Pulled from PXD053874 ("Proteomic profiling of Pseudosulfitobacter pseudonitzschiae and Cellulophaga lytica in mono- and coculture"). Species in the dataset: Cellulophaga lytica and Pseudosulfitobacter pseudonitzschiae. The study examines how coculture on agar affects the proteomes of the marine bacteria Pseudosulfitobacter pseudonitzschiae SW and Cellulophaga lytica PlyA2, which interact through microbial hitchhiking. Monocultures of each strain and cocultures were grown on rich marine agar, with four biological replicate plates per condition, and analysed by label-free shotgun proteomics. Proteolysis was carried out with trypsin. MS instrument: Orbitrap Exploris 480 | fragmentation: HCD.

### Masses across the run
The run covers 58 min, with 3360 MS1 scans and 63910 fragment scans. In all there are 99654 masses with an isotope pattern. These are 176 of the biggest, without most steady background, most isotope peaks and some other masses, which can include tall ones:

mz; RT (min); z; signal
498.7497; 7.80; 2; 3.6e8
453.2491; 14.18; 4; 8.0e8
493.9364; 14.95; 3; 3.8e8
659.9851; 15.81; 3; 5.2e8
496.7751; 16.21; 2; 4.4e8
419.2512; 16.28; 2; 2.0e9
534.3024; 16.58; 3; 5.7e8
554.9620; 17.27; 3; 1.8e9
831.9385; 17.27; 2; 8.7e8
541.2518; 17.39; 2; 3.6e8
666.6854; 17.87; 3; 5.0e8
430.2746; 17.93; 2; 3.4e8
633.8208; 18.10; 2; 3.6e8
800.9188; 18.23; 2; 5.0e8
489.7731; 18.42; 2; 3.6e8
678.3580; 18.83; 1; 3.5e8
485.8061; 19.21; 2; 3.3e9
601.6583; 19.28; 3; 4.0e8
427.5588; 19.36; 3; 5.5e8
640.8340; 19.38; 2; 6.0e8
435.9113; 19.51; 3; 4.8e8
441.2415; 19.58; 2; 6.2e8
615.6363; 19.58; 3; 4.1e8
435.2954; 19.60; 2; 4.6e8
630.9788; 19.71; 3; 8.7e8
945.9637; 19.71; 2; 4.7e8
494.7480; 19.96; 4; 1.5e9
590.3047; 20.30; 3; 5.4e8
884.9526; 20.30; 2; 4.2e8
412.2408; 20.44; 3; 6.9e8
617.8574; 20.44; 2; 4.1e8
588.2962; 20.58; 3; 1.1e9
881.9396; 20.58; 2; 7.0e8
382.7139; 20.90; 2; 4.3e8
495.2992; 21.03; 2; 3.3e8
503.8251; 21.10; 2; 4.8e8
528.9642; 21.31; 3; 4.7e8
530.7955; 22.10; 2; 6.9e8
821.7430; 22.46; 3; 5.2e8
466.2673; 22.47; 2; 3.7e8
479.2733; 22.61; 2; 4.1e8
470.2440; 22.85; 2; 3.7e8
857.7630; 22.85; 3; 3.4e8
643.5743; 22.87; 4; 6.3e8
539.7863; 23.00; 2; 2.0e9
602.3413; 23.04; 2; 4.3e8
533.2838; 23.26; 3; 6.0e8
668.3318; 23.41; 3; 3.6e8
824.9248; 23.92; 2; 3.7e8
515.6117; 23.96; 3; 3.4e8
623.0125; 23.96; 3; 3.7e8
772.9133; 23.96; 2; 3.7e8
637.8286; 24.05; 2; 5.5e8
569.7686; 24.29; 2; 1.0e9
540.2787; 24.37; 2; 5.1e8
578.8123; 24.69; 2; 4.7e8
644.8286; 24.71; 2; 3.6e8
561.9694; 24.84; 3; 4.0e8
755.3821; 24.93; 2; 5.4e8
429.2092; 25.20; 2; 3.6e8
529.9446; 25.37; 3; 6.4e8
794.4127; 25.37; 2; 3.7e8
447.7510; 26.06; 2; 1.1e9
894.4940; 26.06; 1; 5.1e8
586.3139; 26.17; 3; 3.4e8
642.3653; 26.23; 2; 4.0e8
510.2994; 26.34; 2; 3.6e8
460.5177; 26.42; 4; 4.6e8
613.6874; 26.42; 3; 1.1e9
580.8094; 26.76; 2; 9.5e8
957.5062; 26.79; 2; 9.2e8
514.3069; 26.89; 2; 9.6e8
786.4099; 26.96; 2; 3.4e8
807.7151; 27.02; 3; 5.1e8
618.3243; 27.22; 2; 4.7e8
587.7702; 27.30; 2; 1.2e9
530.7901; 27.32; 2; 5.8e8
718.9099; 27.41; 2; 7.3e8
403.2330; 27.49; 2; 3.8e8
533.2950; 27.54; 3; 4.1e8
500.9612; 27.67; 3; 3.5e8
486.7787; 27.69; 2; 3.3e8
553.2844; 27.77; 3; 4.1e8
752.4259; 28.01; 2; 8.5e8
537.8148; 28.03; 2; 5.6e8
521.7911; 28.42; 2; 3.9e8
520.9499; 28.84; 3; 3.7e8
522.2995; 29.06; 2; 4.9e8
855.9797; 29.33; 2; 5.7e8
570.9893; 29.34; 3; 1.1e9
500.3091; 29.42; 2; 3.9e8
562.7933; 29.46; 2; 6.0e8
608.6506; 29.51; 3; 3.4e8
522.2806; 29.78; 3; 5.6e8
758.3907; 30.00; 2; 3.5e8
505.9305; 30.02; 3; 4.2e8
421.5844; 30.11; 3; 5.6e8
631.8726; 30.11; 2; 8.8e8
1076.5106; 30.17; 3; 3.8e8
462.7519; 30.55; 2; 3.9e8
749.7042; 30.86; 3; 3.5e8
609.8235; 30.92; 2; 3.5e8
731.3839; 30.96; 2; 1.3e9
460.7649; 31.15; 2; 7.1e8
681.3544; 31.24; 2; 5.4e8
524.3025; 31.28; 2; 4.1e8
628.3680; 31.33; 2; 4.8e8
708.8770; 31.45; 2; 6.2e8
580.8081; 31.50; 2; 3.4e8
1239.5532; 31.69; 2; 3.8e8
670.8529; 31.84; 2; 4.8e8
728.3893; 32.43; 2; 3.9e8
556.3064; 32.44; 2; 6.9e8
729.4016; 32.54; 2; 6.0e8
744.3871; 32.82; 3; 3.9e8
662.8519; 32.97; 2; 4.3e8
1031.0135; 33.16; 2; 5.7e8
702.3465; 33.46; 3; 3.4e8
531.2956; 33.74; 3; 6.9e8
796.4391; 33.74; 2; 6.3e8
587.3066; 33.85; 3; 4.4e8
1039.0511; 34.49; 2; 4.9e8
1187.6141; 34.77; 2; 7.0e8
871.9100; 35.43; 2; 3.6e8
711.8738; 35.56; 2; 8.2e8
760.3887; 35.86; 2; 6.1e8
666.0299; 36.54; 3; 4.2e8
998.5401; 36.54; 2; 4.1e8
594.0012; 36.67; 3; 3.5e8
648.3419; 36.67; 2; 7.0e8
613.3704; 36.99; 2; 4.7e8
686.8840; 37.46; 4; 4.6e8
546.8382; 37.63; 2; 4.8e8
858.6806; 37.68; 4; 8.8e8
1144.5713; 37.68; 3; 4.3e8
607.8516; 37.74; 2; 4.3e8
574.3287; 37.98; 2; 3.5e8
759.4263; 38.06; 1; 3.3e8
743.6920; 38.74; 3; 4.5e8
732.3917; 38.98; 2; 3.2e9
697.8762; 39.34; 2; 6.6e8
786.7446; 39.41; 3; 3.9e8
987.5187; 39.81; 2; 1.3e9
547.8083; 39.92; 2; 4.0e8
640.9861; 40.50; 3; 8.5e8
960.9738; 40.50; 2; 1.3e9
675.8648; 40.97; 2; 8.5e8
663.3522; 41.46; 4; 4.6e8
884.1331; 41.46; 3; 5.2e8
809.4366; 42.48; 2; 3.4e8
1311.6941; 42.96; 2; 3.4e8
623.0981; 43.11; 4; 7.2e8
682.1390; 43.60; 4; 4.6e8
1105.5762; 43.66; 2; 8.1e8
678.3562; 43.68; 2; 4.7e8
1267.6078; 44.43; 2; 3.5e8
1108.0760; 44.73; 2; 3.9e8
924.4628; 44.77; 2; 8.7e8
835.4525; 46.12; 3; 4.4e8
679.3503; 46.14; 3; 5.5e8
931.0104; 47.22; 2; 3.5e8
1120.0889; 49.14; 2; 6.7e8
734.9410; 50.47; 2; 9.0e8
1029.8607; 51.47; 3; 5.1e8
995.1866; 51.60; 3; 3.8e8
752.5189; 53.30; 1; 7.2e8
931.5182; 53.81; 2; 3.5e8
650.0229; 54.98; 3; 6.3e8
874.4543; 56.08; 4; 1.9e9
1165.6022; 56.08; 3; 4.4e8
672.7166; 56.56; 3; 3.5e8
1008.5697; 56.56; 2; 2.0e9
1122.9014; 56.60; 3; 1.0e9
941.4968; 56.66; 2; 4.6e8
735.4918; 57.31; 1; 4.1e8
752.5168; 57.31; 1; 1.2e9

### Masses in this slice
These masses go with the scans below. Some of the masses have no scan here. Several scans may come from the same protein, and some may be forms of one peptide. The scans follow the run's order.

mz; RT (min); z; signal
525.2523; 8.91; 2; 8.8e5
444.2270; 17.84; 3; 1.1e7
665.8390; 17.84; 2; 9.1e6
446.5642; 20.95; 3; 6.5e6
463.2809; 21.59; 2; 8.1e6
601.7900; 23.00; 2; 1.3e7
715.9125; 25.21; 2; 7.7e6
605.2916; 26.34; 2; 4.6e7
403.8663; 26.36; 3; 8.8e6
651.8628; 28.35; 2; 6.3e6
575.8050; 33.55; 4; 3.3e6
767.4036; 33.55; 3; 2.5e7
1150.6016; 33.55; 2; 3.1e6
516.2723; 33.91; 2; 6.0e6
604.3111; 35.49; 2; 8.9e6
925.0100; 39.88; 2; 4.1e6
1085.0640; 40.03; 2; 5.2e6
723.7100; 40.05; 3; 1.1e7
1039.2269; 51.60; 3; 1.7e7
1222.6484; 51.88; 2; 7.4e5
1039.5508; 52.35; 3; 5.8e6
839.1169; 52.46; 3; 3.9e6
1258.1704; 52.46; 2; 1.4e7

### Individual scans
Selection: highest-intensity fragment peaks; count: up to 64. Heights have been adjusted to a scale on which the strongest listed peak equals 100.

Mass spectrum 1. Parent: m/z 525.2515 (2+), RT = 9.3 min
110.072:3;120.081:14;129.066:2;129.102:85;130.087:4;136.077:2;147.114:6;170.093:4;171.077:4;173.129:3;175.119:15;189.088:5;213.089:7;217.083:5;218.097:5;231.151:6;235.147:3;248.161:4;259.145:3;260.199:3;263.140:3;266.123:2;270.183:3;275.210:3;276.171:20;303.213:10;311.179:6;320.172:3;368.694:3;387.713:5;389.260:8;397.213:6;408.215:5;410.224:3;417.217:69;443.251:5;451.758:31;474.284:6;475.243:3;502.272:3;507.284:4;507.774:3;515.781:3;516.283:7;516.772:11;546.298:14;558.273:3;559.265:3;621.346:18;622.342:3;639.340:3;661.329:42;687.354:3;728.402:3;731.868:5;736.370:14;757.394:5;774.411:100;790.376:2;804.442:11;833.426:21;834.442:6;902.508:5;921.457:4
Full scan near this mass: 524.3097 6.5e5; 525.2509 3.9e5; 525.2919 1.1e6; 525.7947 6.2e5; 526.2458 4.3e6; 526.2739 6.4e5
Sequence: TDPDFGNKR
Assignment confidence: 0.65
Not ruled out: none
What each peak is: F immonium = 120.081, y1 = 175.119, a2 = 189.088, b2 = 217.083, y2 = 303.213, y5++ = 311.179, y6++ = 368.694, y7-H2O++ = 408.215, y7++ = 417.217, y4 = 474.284, y5 = 621.346, y6 = 736.370, y7 = 833.426

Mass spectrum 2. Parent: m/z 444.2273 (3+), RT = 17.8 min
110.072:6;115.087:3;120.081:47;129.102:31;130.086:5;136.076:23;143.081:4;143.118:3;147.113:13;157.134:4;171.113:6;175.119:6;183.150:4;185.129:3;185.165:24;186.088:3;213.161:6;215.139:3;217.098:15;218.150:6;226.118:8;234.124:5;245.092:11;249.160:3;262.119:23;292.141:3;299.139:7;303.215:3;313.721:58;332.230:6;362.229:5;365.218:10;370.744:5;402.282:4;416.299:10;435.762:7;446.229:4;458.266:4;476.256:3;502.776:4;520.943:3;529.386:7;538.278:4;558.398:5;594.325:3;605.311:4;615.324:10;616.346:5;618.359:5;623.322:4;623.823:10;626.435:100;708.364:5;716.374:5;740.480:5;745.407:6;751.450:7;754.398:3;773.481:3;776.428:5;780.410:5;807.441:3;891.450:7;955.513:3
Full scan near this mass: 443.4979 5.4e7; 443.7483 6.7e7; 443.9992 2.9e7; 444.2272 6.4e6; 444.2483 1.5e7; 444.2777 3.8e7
Sequence: YYLDGTTDVRK
Assignment confidence: 0.90
Not ruled out: none
What each peak is: y1-H2O = 129.102, y1-NH3 = 130.086, Y immonium = 136.076, y1 = 147.113, a2 = 299.139, y2 = 303.215, y3 = 402.282, y8++ = 446.229, y9++ = 502.776, y5 = 618.359, y7 = 776.428, y8 = 891.450
Probable second peptide in the scan: VIANKPGHFVNTQFAK, charge 4, m/z 443.50; its peaks: b2 = 213.161, y2 = 218.150, y3 = 365.218, y5 = 594.325, y6 = 708.364, y7 = 807.441

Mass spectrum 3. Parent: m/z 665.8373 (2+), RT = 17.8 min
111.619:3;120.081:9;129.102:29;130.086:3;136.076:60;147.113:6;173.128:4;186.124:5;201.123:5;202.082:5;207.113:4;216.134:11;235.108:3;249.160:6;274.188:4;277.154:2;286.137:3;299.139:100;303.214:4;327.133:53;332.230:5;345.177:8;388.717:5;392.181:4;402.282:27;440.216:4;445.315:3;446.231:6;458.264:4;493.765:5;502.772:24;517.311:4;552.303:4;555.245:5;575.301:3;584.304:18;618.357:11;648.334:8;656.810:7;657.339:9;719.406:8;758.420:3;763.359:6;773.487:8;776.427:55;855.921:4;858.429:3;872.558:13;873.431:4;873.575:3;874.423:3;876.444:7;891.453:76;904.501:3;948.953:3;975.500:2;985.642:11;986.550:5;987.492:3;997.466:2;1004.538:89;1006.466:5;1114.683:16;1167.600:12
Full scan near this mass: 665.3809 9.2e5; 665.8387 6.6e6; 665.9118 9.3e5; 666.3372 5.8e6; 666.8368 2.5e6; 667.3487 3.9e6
The same neutral mass as scan 2, in a different charge state and at about the same time. The peaks in common include that scan's y1, y2, y3, y5, y7, y8, y8++ and y9++.
Sequence: YYLDGTTDVRK
Assignment confidence: 0.99
Not ruled out: none
What each peak is: y1-H2O = 129.102, y1-NH3 = 130.086, Y immonium = 136.076, y1 = 147.113, int YL-CO = 249.160, int YL = 277.154, int LDG = 286.137, a2 = 299.139, y2 = 303.214, b2 = 327.133, y7++ = 388.717, int YLD = 392.181, y3 = 402.282, b3 = 440.216, y8++ = 446.231, y9-H2O++ = 493.765, y9++ = 502.772, y4 = 517.311, b4 = 555.245, y10-H2O++ = 575.301, y10++ = 584.304, y5 = 618.357, y6 = 719.406, y7-H2O = 758.420, y7 = 776.427, y8-NH3 = 874.423, y8 = 891.453, y9 = 1004.538, y10 = 1167.600
Probable second peptide in the scan: SKEIVNTLIGKK, charge 2, m/z 665.41; its peaks: b2 = 216.134, y3 = 332.230, b3 = 345.177, y4 = 445.315, b4 = 458.264, y7 = 773.487, y8 = 872.558, y9 = 985.642, y10 = 1114.683

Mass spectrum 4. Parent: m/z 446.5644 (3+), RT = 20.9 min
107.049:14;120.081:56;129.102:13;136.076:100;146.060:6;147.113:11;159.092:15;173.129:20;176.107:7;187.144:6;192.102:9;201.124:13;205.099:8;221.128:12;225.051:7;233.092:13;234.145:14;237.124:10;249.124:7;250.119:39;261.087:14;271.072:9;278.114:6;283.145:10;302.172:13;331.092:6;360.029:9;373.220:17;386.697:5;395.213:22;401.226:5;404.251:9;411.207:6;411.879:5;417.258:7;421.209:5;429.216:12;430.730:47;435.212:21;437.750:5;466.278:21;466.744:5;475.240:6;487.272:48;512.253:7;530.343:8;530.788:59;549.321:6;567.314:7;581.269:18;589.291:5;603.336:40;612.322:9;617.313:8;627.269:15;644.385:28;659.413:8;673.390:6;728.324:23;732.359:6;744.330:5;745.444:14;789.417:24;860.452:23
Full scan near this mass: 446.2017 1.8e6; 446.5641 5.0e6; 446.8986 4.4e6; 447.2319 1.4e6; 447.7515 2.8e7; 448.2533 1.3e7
Sequence: NYSLAWHYRK
Assignment confidence: 0.99
Not ruled out: none
What each peak is: y1-H2O = 129.102, Y immonium = 136.076, y1 = 147.113, W immonium = 159.092, int SL-CO = 173.129, int SL = 201.124, a2 = 250.119, b2-NH3 = 261.087, b2 = 278.114, y4++ = 302.172, y5-NH3++ = 386.697, y5++ = 395.213, y6++ = 430.730, y3 = 466.278, y7++ = 487.272, y8++ = 530.788, y4 = 603.336, y9++ = 612.322, y5 = 789.417, y6 = 860.452

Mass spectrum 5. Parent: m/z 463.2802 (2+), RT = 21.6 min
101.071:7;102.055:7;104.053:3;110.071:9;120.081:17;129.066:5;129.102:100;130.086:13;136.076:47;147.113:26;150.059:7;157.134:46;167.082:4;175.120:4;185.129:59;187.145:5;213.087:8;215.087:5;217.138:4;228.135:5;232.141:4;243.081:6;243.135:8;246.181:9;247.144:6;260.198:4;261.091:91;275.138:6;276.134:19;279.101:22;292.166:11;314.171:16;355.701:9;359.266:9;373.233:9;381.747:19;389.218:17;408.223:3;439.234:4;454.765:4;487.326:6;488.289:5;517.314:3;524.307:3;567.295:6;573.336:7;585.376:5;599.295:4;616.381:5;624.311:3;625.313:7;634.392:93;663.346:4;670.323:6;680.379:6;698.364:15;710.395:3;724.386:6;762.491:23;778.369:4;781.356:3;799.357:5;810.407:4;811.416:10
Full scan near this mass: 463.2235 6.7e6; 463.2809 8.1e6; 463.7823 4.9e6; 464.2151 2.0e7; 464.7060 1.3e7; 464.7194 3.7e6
Sequence: unknown

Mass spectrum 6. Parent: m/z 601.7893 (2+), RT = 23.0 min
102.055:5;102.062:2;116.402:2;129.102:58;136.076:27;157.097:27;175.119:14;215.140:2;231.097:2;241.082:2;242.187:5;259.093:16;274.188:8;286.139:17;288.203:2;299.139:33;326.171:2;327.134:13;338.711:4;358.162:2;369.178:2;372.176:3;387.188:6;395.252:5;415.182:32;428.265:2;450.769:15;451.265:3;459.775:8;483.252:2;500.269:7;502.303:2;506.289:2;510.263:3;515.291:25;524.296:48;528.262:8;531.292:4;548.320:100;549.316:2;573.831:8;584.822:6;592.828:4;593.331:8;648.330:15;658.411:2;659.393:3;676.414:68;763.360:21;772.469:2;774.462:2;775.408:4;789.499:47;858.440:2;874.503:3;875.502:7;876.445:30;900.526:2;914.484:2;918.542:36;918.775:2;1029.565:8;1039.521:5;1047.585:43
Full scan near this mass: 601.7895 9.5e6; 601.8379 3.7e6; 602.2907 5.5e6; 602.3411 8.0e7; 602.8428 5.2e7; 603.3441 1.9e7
Relative to scan 3, the neutral mass is about 128.10 Da lighter. The peaks in common include scan 3's b2. Moved by the same mass: scan 3's y2 to 175.119 (y1 here), y3 to 274.188 (y2 here), y7 to 648.330 (y6 here), y8 to 763.360 (y7 here), y9 to 876.445 (y8 here).
Sequence: YYLDGTTDVR
Assignment confidence: 0.99
Not ruled out: none
What each peak is: Y immonium = 136.076, y1 = 175.119, y2 = 274.188, a2 = 299.139, b2 = 327.134, y6 = 648.330, y7 = 763.360, y8-H2O = 858.440, y8 = 876.445
Probable second peptide in the scan: GVEEIKPYLR, charge 2, m/z 602.34; its peaks: b2 = 157.097, b3 = 286.139, y2 = 288.203, b4 = 415.182, y3 = 451.265, y4 = 548.320, y5 = 676.414, y6 = 789.499, y7 = 918.542, b9 = 1029.565, y8 = 1047.585

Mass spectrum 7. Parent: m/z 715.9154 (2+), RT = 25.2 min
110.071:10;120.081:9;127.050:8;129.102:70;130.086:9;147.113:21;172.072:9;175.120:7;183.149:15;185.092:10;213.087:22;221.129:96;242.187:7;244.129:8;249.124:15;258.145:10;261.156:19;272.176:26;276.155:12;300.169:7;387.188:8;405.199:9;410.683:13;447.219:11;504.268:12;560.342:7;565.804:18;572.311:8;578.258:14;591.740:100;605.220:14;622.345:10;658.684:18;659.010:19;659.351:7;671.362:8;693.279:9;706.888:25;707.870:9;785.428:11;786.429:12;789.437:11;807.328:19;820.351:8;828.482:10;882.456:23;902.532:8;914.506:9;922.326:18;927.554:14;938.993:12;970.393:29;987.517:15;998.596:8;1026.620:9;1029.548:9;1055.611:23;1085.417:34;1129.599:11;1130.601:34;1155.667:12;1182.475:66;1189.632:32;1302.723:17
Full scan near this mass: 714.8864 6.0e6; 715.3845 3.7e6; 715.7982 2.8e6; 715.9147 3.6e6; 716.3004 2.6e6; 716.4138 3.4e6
Sequence: KLGTELSVVVEEK
Assignment confidence: 0.90
Not ruled out: none
What each peak is: y1-H2O = 129.102, y1-NH3 = 130.086, y1 = 147.113, b2 = 242.187, y2-H2O = 258.145, y2 = 276.155, y3-H2O = 387.188, y3 = 405.199, y4 = 504.268, y7 = 789.437, b8 = 828.482, y8 = 902.532, b9 = 927.554, b10 = 1026.620, b11 = 1155.667, y11 = 1189.632, y12 = 1302.723
Probable second peptide in the scan: TFPDYNDMADNK, charge 2, m/z 715.80; its peaks: b2 = 249.124, y2 = 261.156, y4 = 447.219, y5 = 578.258, y7 = 807.328, y8 = 970.393, y9 = 1085.417, y10 = 1182.475

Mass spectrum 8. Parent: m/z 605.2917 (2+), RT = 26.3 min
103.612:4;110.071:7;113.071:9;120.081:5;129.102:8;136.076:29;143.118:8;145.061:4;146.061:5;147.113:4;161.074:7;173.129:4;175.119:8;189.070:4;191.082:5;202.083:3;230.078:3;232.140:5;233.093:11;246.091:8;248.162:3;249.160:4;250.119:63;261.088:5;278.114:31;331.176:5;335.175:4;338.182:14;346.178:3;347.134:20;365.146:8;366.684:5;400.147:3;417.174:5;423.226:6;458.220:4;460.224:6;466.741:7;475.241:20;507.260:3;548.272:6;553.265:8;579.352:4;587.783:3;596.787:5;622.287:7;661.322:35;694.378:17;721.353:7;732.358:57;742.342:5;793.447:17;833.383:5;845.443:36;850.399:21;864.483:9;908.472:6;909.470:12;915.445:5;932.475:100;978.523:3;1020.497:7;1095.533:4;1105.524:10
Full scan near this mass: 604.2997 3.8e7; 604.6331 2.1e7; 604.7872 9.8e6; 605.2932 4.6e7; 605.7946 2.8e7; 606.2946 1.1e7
Relative to scan 4, this peptide measures about 128.10 Da lighter. Shared peaks include that scan's b2. Moved by the same mass, divided by the ion's charge: scan 4's y3 to 338.182 (y2 here), y4 to 475.241 (y3 here), y5 to 661.322 (y4 here), y6 to 732.358 (y5 here), y6++ to 366.684 (y5++ here).
Sequence: NYSLAWHYR
Assignment confidence: 0.90
Not ruled out: none
What each peak is: H immonium = 110.071, Y immonium = 136.076, y1 = 175.119, a2 = 250.119, b2-NH3 = 261.088, b2 = 278.114, y2 = 338.182, b3-H2O = 347.134, b3 = 365.146, y5++ = 366.684, y6++ = 423.226, b4-H2O = 460.224, y7++ = 466.741, y3 = 475.241, y8++ = 548.272, p-NH3++ = 596.787, y4 = 661.322, y5 = 732.358, y6 = 845.443, y7-NH3 = 915.445, y7 = 932.475, y8 = 1095.533

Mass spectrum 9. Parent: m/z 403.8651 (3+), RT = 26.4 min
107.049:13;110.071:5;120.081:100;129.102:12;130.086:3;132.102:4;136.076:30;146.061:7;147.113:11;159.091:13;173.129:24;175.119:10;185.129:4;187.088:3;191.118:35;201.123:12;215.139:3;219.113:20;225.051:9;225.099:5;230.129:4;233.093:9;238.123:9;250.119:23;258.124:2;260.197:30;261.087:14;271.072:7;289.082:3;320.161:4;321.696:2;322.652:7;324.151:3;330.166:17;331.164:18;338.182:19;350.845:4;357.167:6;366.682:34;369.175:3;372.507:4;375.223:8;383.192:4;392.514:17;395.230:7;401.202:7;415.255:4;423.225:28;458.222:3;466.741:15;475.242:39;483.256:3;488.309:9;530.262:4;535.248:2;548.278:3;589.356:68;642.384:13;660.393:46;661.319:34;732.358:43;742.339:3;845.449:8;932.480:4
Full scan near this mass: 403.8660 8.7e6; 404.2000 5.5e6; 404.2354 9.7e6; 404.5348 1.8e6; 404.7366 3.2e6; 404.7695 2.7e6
Same neutral mass as scan 8, in a different charge state and at about the same time. The peaks in common include that scan's y4, y5, y5++, y6, y6++, y7, y7++ and y8++.
Sequence: NYSLAWHYR
Assignment confidence: 0.99
Not ruled out: none
What each peak is: H immonium = 110.071, Y immonium = 136.076, W immonium = 159.091, y1 = 175.119, y3++ = 238.123, a2 = 250.119, b2-NH3 = 261.087, y4-NH3++ = 322.652, y4++ = 331.164, y2 = 338.182, y5++ = 366.682, y6++ = 423.225, y7++ = 466.741, y3 = 475.242, y8++ = 548.278, y4 = 661.319, y5 = 732.358, y6 = 845.449, y7 = 932.480
Probable second peptide in the scan: FATLDIK, charge 2, m/z 404.24; its peaks: y1 = 147.113, b2 = 219.113, y2 = 260.197, b3 = 320.161, y3 = 375.223, y4 = 488.309, y5 = 589.356, y6 = 660.393

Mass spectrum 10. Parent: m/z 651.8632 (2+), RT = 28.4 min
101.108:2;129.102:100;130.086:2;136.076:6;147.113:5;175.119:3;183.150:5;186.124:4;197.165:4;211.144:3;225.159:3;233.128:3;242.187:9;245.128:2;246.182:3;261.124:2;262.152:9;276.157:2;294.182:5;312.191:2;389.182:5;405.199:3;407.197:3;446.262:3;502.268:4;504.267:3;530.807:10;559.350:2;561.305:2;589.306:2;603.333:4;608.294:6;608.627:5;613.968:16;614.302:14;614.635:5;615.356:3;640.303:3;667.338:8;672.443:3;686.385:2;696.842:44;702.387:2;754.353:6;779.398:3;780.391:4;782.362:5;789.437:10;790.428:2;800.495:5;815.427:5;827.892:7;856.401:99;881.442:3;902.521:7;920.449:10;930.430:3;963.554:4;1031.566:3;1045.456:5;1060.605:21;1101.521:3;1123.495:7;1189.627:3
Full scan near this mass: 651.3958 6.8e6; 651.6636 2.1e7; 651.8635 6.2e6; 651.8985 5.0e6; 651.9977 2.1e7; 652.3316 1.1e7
Against scan 7, this peptide measures about 128.10 Da lighter. Shared peaks include that scan's y1, y2, y3, y4, y7, y8 and y11.
Sequence: LGTELSVVVEEK
Assignment confidence: 0.90
Not ruled out: none
What each peak is: K immonium = 101.108, y1-H2O = 129.102, y1-NH3 = 130.086, y1 = 147.113, y2 = 276.157, y3 = 405.199, y4 = 504.267, y5 = 603.333, y7 = 789.437, y8 = 902.521, y9 = 1031.566, y11 = 1189.627
Probable second peptide in the scan: KIPYQIIAEVK, charge 2, m/z 651.40; its peaks: b2 = 242.187, y2 = 246.182, y4 = 446.262, y5 = 559.350, y8 = 963.554, y9 = 1060.605

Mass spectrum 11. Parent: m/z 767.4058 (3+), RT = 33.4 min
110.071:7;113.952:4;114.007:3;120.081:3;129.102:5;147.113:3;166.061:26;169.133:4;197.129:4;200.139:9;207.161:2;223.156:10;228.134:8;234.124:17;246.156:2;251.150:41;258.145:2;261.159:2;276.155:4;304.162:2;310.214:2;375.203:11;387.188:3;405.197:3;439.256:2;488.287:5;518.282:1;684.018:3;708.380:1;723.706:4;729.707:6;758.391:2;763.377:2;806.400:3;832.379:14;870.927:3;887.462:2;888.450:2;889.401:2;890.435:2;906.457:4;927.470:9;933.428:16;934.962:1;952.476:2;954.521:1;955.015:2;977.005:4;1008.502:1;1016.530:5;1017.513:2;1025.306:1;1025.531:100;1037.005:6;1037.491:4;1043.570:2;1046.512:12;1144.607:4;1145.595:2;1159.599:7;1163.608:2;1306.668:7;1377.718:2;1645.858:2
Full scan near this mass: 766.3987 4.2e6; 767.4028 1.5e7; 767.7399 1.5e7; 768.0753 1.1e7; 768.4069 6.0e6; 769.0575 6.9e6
Sequence: IHPVLESFVDRTPGSFIEEK
Assignment confidence: 0.99
Not ruled out: none
What each peak is: H immonium = 110.071, F immonium = 120.081, y1-H2O = 129.102, y1 = 147.113, int PV-CO = 169.133, int PV = 197.129, a2 = 223.156, b2 = 251.150, y2-H2O = 258.145, int FI = 261.159, y2 = 276.155, int PVL = 310.214, y3-H2O = 387.188, y3 = 405.197, int PVLE = 439.256, y4 = 518.282, y18+++ = 684.018, y19+++ = 729.707, y14++ = 806.400, y15++ = 870.927, y8-H2O = 888.450, y8 = 906.457, y16++ = 927.470, y17++ = 977.005, y18-H2O++ = 1016.530, y18++ = 1025.531, y10-H2O = 1145.595, y10 = 1163.608, y12 = 1377.718
Probable second peptide in the scan: NIFLITPQTSDER, charge 2, m/z 767.40; its peaks: b2 = 228.134, y2 = 304.162, b3 = 375.203, b4 = 488.287, y7 = 832.379, y8 = 933.428, y9 = 1046.512, y10 = 1159.599, y11 = 1306.668

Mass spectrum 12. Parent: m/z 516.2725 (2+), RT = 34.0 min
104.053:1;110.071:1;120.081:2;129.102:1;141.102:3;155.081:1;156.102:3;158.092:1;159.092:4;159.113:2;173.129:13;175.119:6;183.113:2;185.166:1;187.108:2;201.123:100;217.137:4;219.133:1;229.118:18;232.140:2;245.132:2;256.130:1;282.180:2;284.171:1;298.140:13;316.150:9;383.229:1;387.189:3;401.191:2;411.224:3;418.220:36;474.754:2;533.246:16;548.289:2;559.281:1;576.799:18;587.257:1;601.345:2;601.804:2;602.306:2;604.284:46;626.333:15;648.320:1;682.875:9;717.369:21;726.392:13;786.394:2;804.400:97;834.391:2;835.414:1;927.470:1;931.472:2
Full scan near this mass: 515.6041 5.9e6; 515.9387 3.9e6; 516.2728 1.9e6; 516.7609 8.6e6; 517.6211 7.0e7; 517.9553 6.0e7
Sequence: none found

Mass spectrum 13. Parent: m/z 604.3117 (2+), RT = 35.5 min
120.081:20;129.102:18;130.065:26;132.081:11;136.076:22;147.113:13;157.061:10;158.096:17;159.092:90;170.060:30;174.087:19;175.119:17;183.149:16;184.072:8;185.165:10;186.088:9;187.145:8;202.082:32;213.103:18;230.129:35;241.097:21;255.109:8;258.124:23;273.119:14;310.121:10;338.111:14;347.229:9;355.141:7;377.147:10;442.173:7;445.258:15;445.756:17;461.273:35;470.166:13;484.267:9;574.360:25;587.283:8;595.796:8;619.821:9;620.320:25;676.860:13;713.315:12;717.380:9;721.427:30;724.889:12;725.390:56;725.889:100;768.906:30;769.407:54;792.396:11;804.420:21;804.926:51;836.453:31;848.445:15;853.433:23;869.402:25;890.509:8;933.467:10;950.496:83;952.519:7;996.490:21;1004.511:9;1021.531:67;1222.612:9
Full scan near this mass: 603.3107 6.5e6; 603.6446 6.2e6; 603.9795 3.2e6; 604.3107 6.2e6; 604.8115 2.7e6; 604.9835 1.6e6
Sequence: WANDFINSLK
Assignment confidence: 0.99
Not ruled out: none
What each peak is: F immonium = 120.081, y1-H2O = 129.102, y1 = 147.113, W immonium = 159.092, a2 = 230.129, b2 = 258.124, y3 = 347.229, b3-NH3 = 355.141, int NDF = 377.147, y4 = 461.273, b4-NH3 = 470.166, y5 = 574.360, p-NH3++ = 595.796, y6 = 721.427, y7 = 836.453, y8-NH3 = 933.467, y8 = 950.496, y9-NH3 = 1004.511, y9 = 1021.531

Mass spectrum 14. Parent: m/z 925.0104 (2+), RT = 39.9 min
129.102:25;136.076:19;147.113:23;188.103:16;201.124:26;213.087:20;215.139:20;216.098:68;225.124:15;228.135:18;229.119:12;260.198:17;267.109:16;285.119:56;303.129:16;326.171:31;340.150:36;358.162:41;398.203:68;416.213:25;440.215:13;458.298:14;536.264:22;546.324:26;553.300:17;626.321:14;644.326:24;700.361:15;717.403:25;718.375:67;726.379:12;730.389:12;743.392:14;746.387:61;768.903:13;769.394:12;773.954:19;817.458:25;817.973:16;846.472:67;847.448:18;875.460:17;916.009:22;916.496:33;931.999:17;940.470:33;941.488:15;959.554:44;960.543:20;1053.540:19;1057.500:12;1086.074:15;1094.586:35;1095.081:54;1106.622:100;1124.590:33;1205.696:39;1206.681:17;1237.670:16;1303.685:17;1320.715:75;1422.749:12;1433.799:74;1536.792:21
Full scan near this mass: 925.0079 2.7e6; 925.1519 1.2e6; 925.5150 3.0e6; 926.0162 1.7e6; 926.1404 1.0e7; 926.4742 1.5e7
Sequence: no confident match

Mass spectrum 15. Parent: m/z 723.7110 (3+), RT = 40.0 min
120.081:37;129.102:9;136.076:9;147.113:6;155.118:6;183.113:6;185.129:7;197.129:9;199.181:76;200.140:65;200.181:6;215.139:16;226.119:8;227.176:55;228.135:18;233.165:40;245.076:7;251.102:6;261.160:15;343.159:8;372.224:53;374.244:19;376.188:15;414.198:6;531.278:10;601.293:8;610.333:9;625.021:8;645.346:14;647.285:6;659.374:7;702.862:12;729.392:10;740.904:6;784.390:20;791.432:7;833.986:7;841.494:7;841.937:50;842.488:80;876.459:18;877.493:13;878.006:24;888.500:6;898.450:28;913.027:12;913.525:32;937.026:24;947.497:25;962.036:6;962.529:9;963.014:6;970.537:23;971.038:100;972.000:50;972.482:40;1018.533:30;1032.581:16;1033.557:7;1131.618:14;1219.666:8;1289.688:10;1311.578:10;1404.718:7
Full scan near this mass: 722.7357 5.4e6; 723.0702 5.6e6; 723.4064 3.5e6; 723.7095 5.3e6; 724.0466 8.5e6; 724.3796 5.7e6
Sequence: LLFIDYDGTLAAFKNDPQK
Assignment confidence: 0.99
Not ruled out: none
What each peak is: F immonium = 120.081, y1-H2O = 129.102, Y immonium = 136.076, y1 = 147.113, int LA = 185.129, int TL-H2O = 197.129, a2 = 199.181, int TL = 215.139, int PQ = 226.119, b2 = 227.176, int LF-CO = 233.165, int LF = 261.160, y3 = 372.224, b3 = 374.244, int FID = 376.188, y5 = 601.293, y12++ = 645.346, y13++ = 702.862, y6 = 729.392, y14++ = 784.390, b15++ = 841.937, y7 = 876.459, y16++ = 898.450, y8 = 947.497, y9 = 1018.533, y10 = 1131.618, y12 = 1289.688, y13 = 1404.718

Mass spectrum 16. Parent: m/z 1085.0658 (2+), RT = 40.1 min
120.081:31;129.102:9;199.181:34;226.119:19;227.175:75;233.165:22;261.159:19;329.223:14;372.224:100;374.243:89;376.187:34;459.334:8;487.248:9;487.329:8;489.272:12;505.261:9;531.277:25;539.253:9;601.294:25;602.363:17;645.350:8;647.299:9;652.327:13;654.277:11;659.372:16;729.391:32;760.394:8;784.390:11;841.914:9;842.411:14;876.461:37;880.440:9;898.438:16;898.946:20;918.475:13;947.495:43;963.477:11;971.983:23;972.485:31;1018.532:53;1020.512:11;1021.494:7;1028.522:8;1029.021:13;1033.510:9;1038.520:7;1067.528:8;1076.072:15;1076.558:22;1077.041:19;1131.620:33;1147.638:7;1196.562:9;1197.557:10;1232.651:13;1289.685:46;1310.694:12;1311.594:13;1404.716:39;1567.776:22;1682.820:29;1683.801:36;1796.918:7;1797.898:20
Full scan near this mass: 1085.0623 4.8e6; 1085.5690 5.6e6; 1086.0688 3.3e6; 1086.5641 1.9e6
The same neutral mass as scan 15, at another charge and at about the same time. The peaks in common include that scan's y8, y9, y10, y12, y12++, y13, y14++ and y16++.
Sequence: LLFIDYDGTLAAFKNDPQK
Assignment confidence: 0.99
Not ruled out: none
What each peak is: F immonium = 120.081, y1-H2O = 129.102, a2 = 199.181, int PQ = 226.119, b2 = 227.175, int LF-CO = 233.165, int LF = 261.159, y3 = 372.224, b3 = 374.243, int FID = 376.187, a4 = 459.334, y4 = 487.248, b4 = 487.329, int LFID = 489.272, int FIDY = 539.253, y5 = 601.294, b5 = 602.363, y12++ = 645.350, y6 = 729.391, y14++ = 784.390, y15++ = 841.914, y15++ M+1 = 842.411, y7 = 876.461, b7 = 880.440, y16++ = 898.438, y16++ M+1 = 898.946, y8 = 947.495, y17-NH3++ = 963.477, y17++ = 971.983, y17++ M+1 = 972.485, y9 = 1018.532, b9-H2O = 1020.512, y18++ = 1028.522, y18++ M+1 = 1029.021, b9 = 1038.520, p-H2O++ = 1076.072, p-NH3++ = 1076.558, y10 = 1131.620, y11 = 1232.651, y12 = 1289.685, y13 = 1404.716, y14 = 1567.776, y15 = 1682.820, b16 = 1797.898

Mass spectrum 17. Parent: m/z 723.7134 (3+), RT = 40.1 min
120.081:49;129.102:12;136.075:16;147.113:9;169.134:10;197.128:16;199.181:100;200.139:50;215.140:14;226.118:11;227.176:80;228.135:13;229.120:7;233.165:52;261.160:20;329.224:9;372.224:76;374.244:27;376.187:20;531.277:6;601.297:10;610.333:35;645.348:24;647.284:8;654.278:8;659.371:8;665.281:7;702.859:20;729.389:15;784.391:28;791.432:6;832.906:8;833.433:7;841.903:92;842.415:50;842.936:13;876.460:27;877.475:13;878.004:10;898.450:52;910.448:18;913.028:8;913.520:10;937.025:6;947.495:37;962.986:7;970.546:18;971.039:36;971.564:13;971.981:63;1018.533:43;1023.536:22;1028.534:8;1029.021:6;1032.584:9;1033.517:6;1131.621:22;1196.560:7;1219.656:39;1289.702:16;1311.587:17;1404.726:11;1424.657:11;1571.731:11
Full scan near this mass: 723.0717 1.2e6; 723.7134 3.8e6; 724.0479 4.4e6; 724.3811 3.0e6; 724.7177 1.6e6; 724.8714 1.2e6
The same neutral mass as scan 16, at another charge and at about the same time. Shared peaks include scan 16's y10, y12++, y13, y14++, y15++, y16++, y17++ and y18++.
Sequence: LLFIDYDGTLAAFKNDPQK
Assignment confidence: 0.99
Not ruled out: none
What each peak is: F immonium = 120.081, y1-H2O = 129.102, Y immonium = 136.075, y1 = 147.113, int TL-H2O = 197.128, a2 = 199.181, int TL = 215.140, int PQ = 226.118, b2 = 227.176, int ID = 229.120, int LF-CO = 233.165, int LF = 261.160, y3 = 372.224, b3 = 374.244, int FID = 376.187, y5 = 601.297, y12++ = 645.348, y13++ = 702.859, y6 = 729.389, y14++ = 784.391, y15-H2O++ = 832.906, b15-NH3++ = 833.433, y15++ = 841.903, y7 = 876.460, y16++ = 898.450, y8 = 947.495, y17-H2O++ = 962.986, y17++ = 971.981, y9 = 1018.533, y18++ = 1028.534, y10 = 1131.621, y13 = 1404.726

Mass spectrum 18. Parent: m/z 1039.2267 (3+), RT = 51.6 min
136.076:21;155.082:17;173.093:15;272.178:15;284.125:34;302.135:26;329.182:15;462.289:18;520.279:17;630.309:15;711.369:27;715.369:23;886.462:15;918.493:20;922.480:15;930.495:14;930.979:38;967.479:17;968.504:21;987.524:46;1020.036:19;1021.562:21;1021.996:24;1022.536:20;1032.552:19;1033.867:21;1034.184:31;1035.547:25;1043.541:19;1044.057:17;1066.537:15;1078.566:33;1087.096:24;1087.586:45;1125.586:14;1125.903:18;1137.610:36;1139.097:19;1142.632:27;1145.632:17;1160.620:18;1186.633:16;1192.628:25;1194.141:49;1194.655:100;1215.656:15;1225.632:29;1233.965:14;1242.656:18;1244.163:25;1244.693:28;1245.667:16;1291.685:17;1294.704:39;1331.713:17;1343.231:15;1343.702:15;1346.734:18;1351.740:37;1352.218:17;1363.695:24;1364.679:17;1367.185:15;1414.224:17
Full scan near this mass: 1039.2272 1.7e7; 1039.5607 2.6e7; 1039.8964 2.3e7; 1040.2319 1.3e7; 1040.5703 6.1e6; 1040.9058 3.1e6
Sequence: ATELNTVLTSLIANDDLSVLNGNKVMEIK
Assignment confidence: 0.90
Not ruled out: none
What each peak is: b2-H2O = 155.082, b2 = 173.093, b3-H2O = 284.125, b3 = 302.135, int LNT = 329.182, y4 = 520.279, b6 = 630.309, b7-H2O = 711.369, y16-NH3++ = 886.462, y8 = 918.493, y17++ = 930.495, y9 = 1032.552, y20-NH3++ = 1078.566, y20++ = 1087.096, y21++ = 1137.610, y10 = 1145.632, y22++ = 1194.141, y11 = 1244.693, y12 = 1331.713

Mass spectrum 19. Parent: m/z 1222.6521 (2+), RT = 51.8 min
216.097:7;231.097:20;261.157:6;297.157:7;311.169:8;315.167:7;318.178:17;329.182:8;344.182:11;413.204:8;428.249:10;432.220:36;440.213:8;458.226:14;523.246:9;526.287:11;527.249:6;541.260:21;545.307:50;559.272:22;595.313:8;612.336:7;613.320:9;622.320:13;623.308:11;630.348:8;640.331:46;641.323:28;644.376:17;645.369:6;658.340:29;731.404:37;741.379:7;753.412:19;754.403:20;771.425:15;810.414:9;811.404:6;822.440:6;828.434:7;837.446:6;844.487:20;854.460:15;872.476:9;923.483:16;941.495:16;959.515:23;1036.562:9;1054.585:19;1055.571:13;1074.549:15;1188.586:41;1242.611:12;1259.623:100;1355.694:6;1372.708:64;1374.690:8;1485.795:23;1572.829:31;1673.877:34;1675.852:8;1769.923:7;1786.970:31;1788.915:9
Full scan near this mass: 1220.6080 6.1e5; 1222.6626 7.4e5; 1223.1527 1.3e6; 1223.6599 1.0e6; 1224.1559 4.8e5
Sequence: TELNTVLTSLIANDDLSVLNGNK
Assignment confidence: 0.99
Not ruled out: none
What each peak is: int NT = 216.097, b2 = 231.097, y2 = 261.157, int NTV-H2O = 297.157, int LNT-H2O = 311.169, int NTV = 315.167, y3 = 318.178, int LNT = 329.182, b3 = 344.182, int LNTV = 428.249, y4 = 432.220, b4-H2O = 440.213, b4 = 458.226, b5-H2O = 541.260, y5 = 545.307, b5 = 559.272, a6 = 630.348, b6-H2O = 640.331, b6-NH3 = 641.323, y6 = 644.376, b6 = 658.340, y7 = 731.404, b7-H2O = 753.412, b7-NH3 = 754.403, b7 = 771.425, y16-H2O++ = 828.434, y16++ = 837.446, y8 = 844.487, b8-H2O = 854.460, b8 = 872.476, b9-H2O = 941.495, b9 = 959.515, b10-H2O = 1054.585, b10-NH3 = 1055.571, y10 = 1074.549, y11 = 1188.586, y12-NH3 = 1242.611, y12 = 1259.623, y13-NH3 = 1355.694, y13 = 1372.708, b14 = 1485.795, y15 = 1572.829, y16 = 1673.877, y17-NH3 = 1769.923, y17 = 1786.970

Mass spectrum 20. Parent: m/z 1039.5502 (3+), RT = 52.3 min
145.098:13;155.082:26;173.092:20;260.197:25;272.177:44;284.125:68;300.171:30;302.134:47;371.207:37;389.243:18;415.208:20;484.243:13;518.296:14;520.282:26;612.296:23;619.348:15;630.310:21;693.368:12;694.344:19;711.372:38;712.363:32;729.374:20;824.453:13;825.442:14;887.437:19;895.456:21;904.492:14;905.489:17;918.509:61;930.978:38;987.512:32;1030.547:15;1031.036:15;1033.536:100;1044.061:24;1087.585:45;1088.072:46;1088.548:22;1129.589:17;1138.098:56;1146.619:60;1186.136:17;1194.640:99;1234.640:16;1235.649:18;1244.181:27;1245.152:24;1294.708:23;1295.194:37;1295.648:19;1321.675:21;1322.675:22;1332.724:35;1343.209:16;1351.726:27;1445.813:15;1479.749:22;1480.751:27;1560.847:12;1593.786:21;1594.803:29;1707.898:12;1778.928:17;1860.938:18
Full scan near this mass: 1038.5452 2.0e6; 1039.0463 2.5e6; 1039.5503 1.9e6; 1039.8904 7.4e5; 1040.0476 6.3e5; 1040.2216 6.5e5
Against scan 18, this peptide measures about 0.97 Da heavier. The peaks in common include that scan's b2, b3, b6, y4 and y8. Moved by the same mass, divided by the ion's charge: scan 18's y9 to 1033.536, y10 to 1146.619, y17++ to 930.978, y20++ to 1087.585, y21++ to 1138.098.
Sequence: ATELNTVLTSLIANDDLSVLN[Deamidated]GNKVMEIK
Assignment confidence: 0.98
Not ruled out: none
What each peak is: a2 = 145.098, b2-H2O = 155.082, b2 = 173.092, y2 = 260.197, b3-H2O = 284.125, b3 = 302.134, y3 = 389.243, y4 = 520.282, b6-H2O = 612.296, y5 = 619.348, b6 = 630.310, b7-H2O = 711.372, b7-NH3 = 712.363, b7 = 729.374, b8-H2O = 824.453, b8-NH3 = 825.442, y16++ = 895.456, y8 = 918.509, y17++ = 930.978, y18++ = 987.512, b10 = 1030.547, y9 = 1033.536, y19++ = 1044.061, y20++ = 1087.585, y10-NH3 = 1129.589, y21++ = 1138.098, y10 = 1146.619, y22-NH3++ = 1186.136, y22++ = 1194.640, y23-NH3++ = 1235.649, y23++ = 1244.181, y24++ = 1294.708, y12 = 1332.724, y25-NH3++ = 1343.209, y25++ = 1351.726, y13 = 1445.813, y14 = 1560.847, y17 = 1860.938

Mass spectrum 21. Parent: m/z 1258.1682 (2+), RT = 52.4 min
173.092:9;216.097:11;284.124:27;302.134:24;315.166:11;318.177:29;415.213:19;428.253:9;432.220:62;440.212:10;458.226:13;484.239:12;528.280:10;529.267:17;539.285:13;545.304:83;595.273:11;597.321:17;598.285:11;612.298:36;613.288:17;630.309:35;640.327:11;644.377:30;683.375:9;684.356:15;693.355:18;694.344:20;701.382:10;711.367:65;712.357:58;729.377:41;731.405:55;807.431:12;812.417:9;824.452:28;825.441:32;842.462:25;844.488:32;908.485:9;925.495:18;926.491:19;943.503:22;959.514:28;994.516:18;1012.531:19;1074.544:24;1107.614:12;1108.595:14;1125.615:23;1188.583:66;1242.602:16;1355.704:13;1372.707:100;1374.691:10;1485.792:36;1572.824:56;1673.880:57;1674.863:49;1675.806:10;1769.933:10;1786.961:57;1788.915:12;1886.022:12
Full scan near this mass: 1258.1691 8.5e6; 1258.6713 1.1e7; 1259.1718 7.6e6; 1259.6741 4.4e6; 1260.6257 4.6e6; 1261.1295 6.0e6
Relative to scan 19, this peptide measures about 71.03 Da heavier. Recurring here: that scan's y7, y8, y10, y11, y13, y15, y16 and y17. Moved by the same mass: scan 19's b2 to 302.134 (b3 here), b4 to 529.267 (b5 here), b5 to 630.309 (b6 here), b6 to 729.377 (b7 here), b7 to 842.462 (b8 here).
Sequence: ATELNTVLTSLIANDDLSVLNGNK
Assignment confidence: 0.99
Not ruled out: none
What each peak is: b2 = 173.092, int NT = 216.097, b3-H2O = 284.124, b3 = 302.134, int NTV = 315.166, y3 = 318.177, int LNTV = 428.253, y4 = 432.220, int TELN = 458.226, y5-NH3 = 528.280, b5 = 529.267, y5 = 545.304, b6-H2O = 612.298, b6-NH3 = 613.288, b6 = 630.309, y6 = 644.377, a7 = 701.382, b7-H2O = 711.367, b7-NH3 = 712.357, b7 = 729.377, y7 = 731.405, b8-H2O = 824.452, b8-NH3 = 825.441, b8 = 842.462, y8 = 844.488, b9-H2O = 925.495, b9-NH3 = 926.491, b9 = 943.503, y9 = 959.514, b10-H2O = 1012.531, y10 = 1074.544, b11-H2O = 1125.615, y11 = 1188.583, y12-NH3 = 1242.602, y13 = 1372.707, y14 = 1485.792, y15 = 1572.824, y16 = 1673.880, y17-NH3 = 1769.933, y17 = 1786.961, y18 = 1886.022

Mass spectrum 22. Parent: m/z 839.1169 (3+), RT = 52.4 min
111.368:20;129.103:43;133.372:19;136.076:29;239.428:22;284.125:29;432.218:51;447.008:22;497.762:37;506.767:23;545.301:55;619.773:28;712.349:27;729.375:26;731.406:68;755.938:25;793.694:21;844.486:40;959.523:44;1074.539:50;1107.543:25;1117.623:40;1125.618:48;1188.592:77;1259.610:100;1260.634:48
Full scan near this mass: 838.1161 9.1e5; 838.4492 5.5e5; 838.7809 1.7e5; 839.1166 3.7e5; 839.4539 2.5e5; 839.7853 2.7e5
Same neutral mass as scan 21, in a different charge state and at about the same time. The peaks in common include scan 21's b7, y4, y5, y7, y8, y9, y10 and y11.
Sequence: ATELNTVLTSLIANDDLSVLNGNK
Assignment confidence: 0.90
Not ruled out: none
What each peak is: y1-H2O = 129.103, b3-H2O = 284.125, y4 = 432.218, y5 = 545.301, b7-NH3 = 712.349, b7 = 729.375, y7 = 731.406, y8 = 844.486, y9 = 959.523, y10 = 1074.539, b11-H2O = 1125.618, y11 = 1188.592, y12 = 1259.610

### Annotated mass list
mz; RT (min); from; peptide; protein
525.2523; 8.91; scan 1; TDPDFGNKR (uncertain); Alpha,alpha-trehalose-phosphate synthase (F0RIL3), if the peptide is right
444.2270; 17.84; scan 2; YYLDGTTDVRK; Alpha,alpha-trehalose-phosphate synthase (F0RIL3)
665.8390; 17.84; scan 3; YYLDGTTDVRK; Alpha,alpha-trehalose-phosphate synthase (F0RIL3)
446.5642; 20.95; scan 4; NYSLAWHYRK; Alpha,alpha-trehalose-phosphate synthase (F0RIL3)
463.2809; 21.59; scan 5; not assigned; -
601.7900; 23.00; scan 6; YYLDGTTDVR; Alpha,alpha-trehalose-phosphate synthase (F0RIL3)
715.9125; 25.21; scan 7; KLGTELSVVVEEK; Alpha,alpha-trehalose-phosphate synthase (F0RIL3)
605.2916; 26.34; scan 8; NYSLAWHYR; Alpha,alpha-trehalose-phosphate synthase (F0RIL3)
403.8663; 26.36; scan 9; NYSLAWHYR; Alpha,alpha-trehalose-phosphate synthase (F0RIL3)
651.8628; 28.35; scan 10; LGTELSVVVEEK; Alpha,alpha-trehalose-phosphate synthase (F0RIL3)
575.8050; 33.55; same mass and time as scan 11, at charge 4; IHPVLESFVDRTPGSFIEEK; Alpha,alpha-trehalose-phosphate synthase (F0RIL3)
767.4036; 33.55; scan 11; IHPVLESFVDRTPGSFIEEK; Alpha,alpha-trehalose-phosphate synthase (F0RIL3)
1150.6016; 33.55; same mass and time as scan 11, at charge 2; IHPVLESFVDRTPGSFIEEK; Alpha,alpha-trehalose-phosphate synthase (F0RIL3)
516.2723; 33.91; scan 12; not assigned; -
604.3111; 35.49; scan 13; WANDFINSLK; Alpha,alpha-trehalose-phosphate synthase (F0RIL3)
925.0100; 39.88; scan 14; not assigned; -
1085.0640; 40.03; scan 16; LLFIDYDGTLAAFKNDPQK; Alpha,alpha-trehalose-phosphate synthase (F0RIL3)
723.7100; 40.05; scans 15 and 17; LLFIDYDGTLAAFKNDPQK; Alpha,alpha-trehalose-phosphate synthase (F0RIL3)
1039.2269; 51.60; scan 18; ATELNTVLTSLIANDDLSVLNGNKVMEIK; Alpha,alpha-trehalose-phosphate synthase (F0RIL3)
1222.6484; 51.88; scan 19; TELNTVLTSLIANDDLSVLNGNK; Alpha,alpha-trehalose-phosphate synthase (F0RIL3)
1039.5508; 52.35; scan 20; ATELNTVLTSLIANDDLSVLN[Deamidated]GNKVMEIK; Alpha,alpha-trehalose-phosphate synthase (F0RIL3)
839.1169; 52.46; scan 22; ATELNTVLTSLIANDDLSVLNGNK; Alpha,alpha-trehalose-phosphate synthase (F0RIL3)
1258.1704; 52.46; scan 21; ATELNTVLTSLIANDDLSVLNGNK; Alpha,alpha-trehalose-phosphate synthase (F0RIL3)

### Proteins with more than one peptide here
- Scans 2, 3, 4, 6, 7, 8, 9, 10, 11, 13, 15, 16, 17, 18, 19, 20, 21 and 22: 12 peptides of Alpha,alpha-trehalose-phosphate synthase (Celly_2540, F0RIL3). These scans cover residues 462-471, 484-496, 504-522, 595-624, 634-662 and 718-728 of its 735 residues. Scan 1 may belong here too.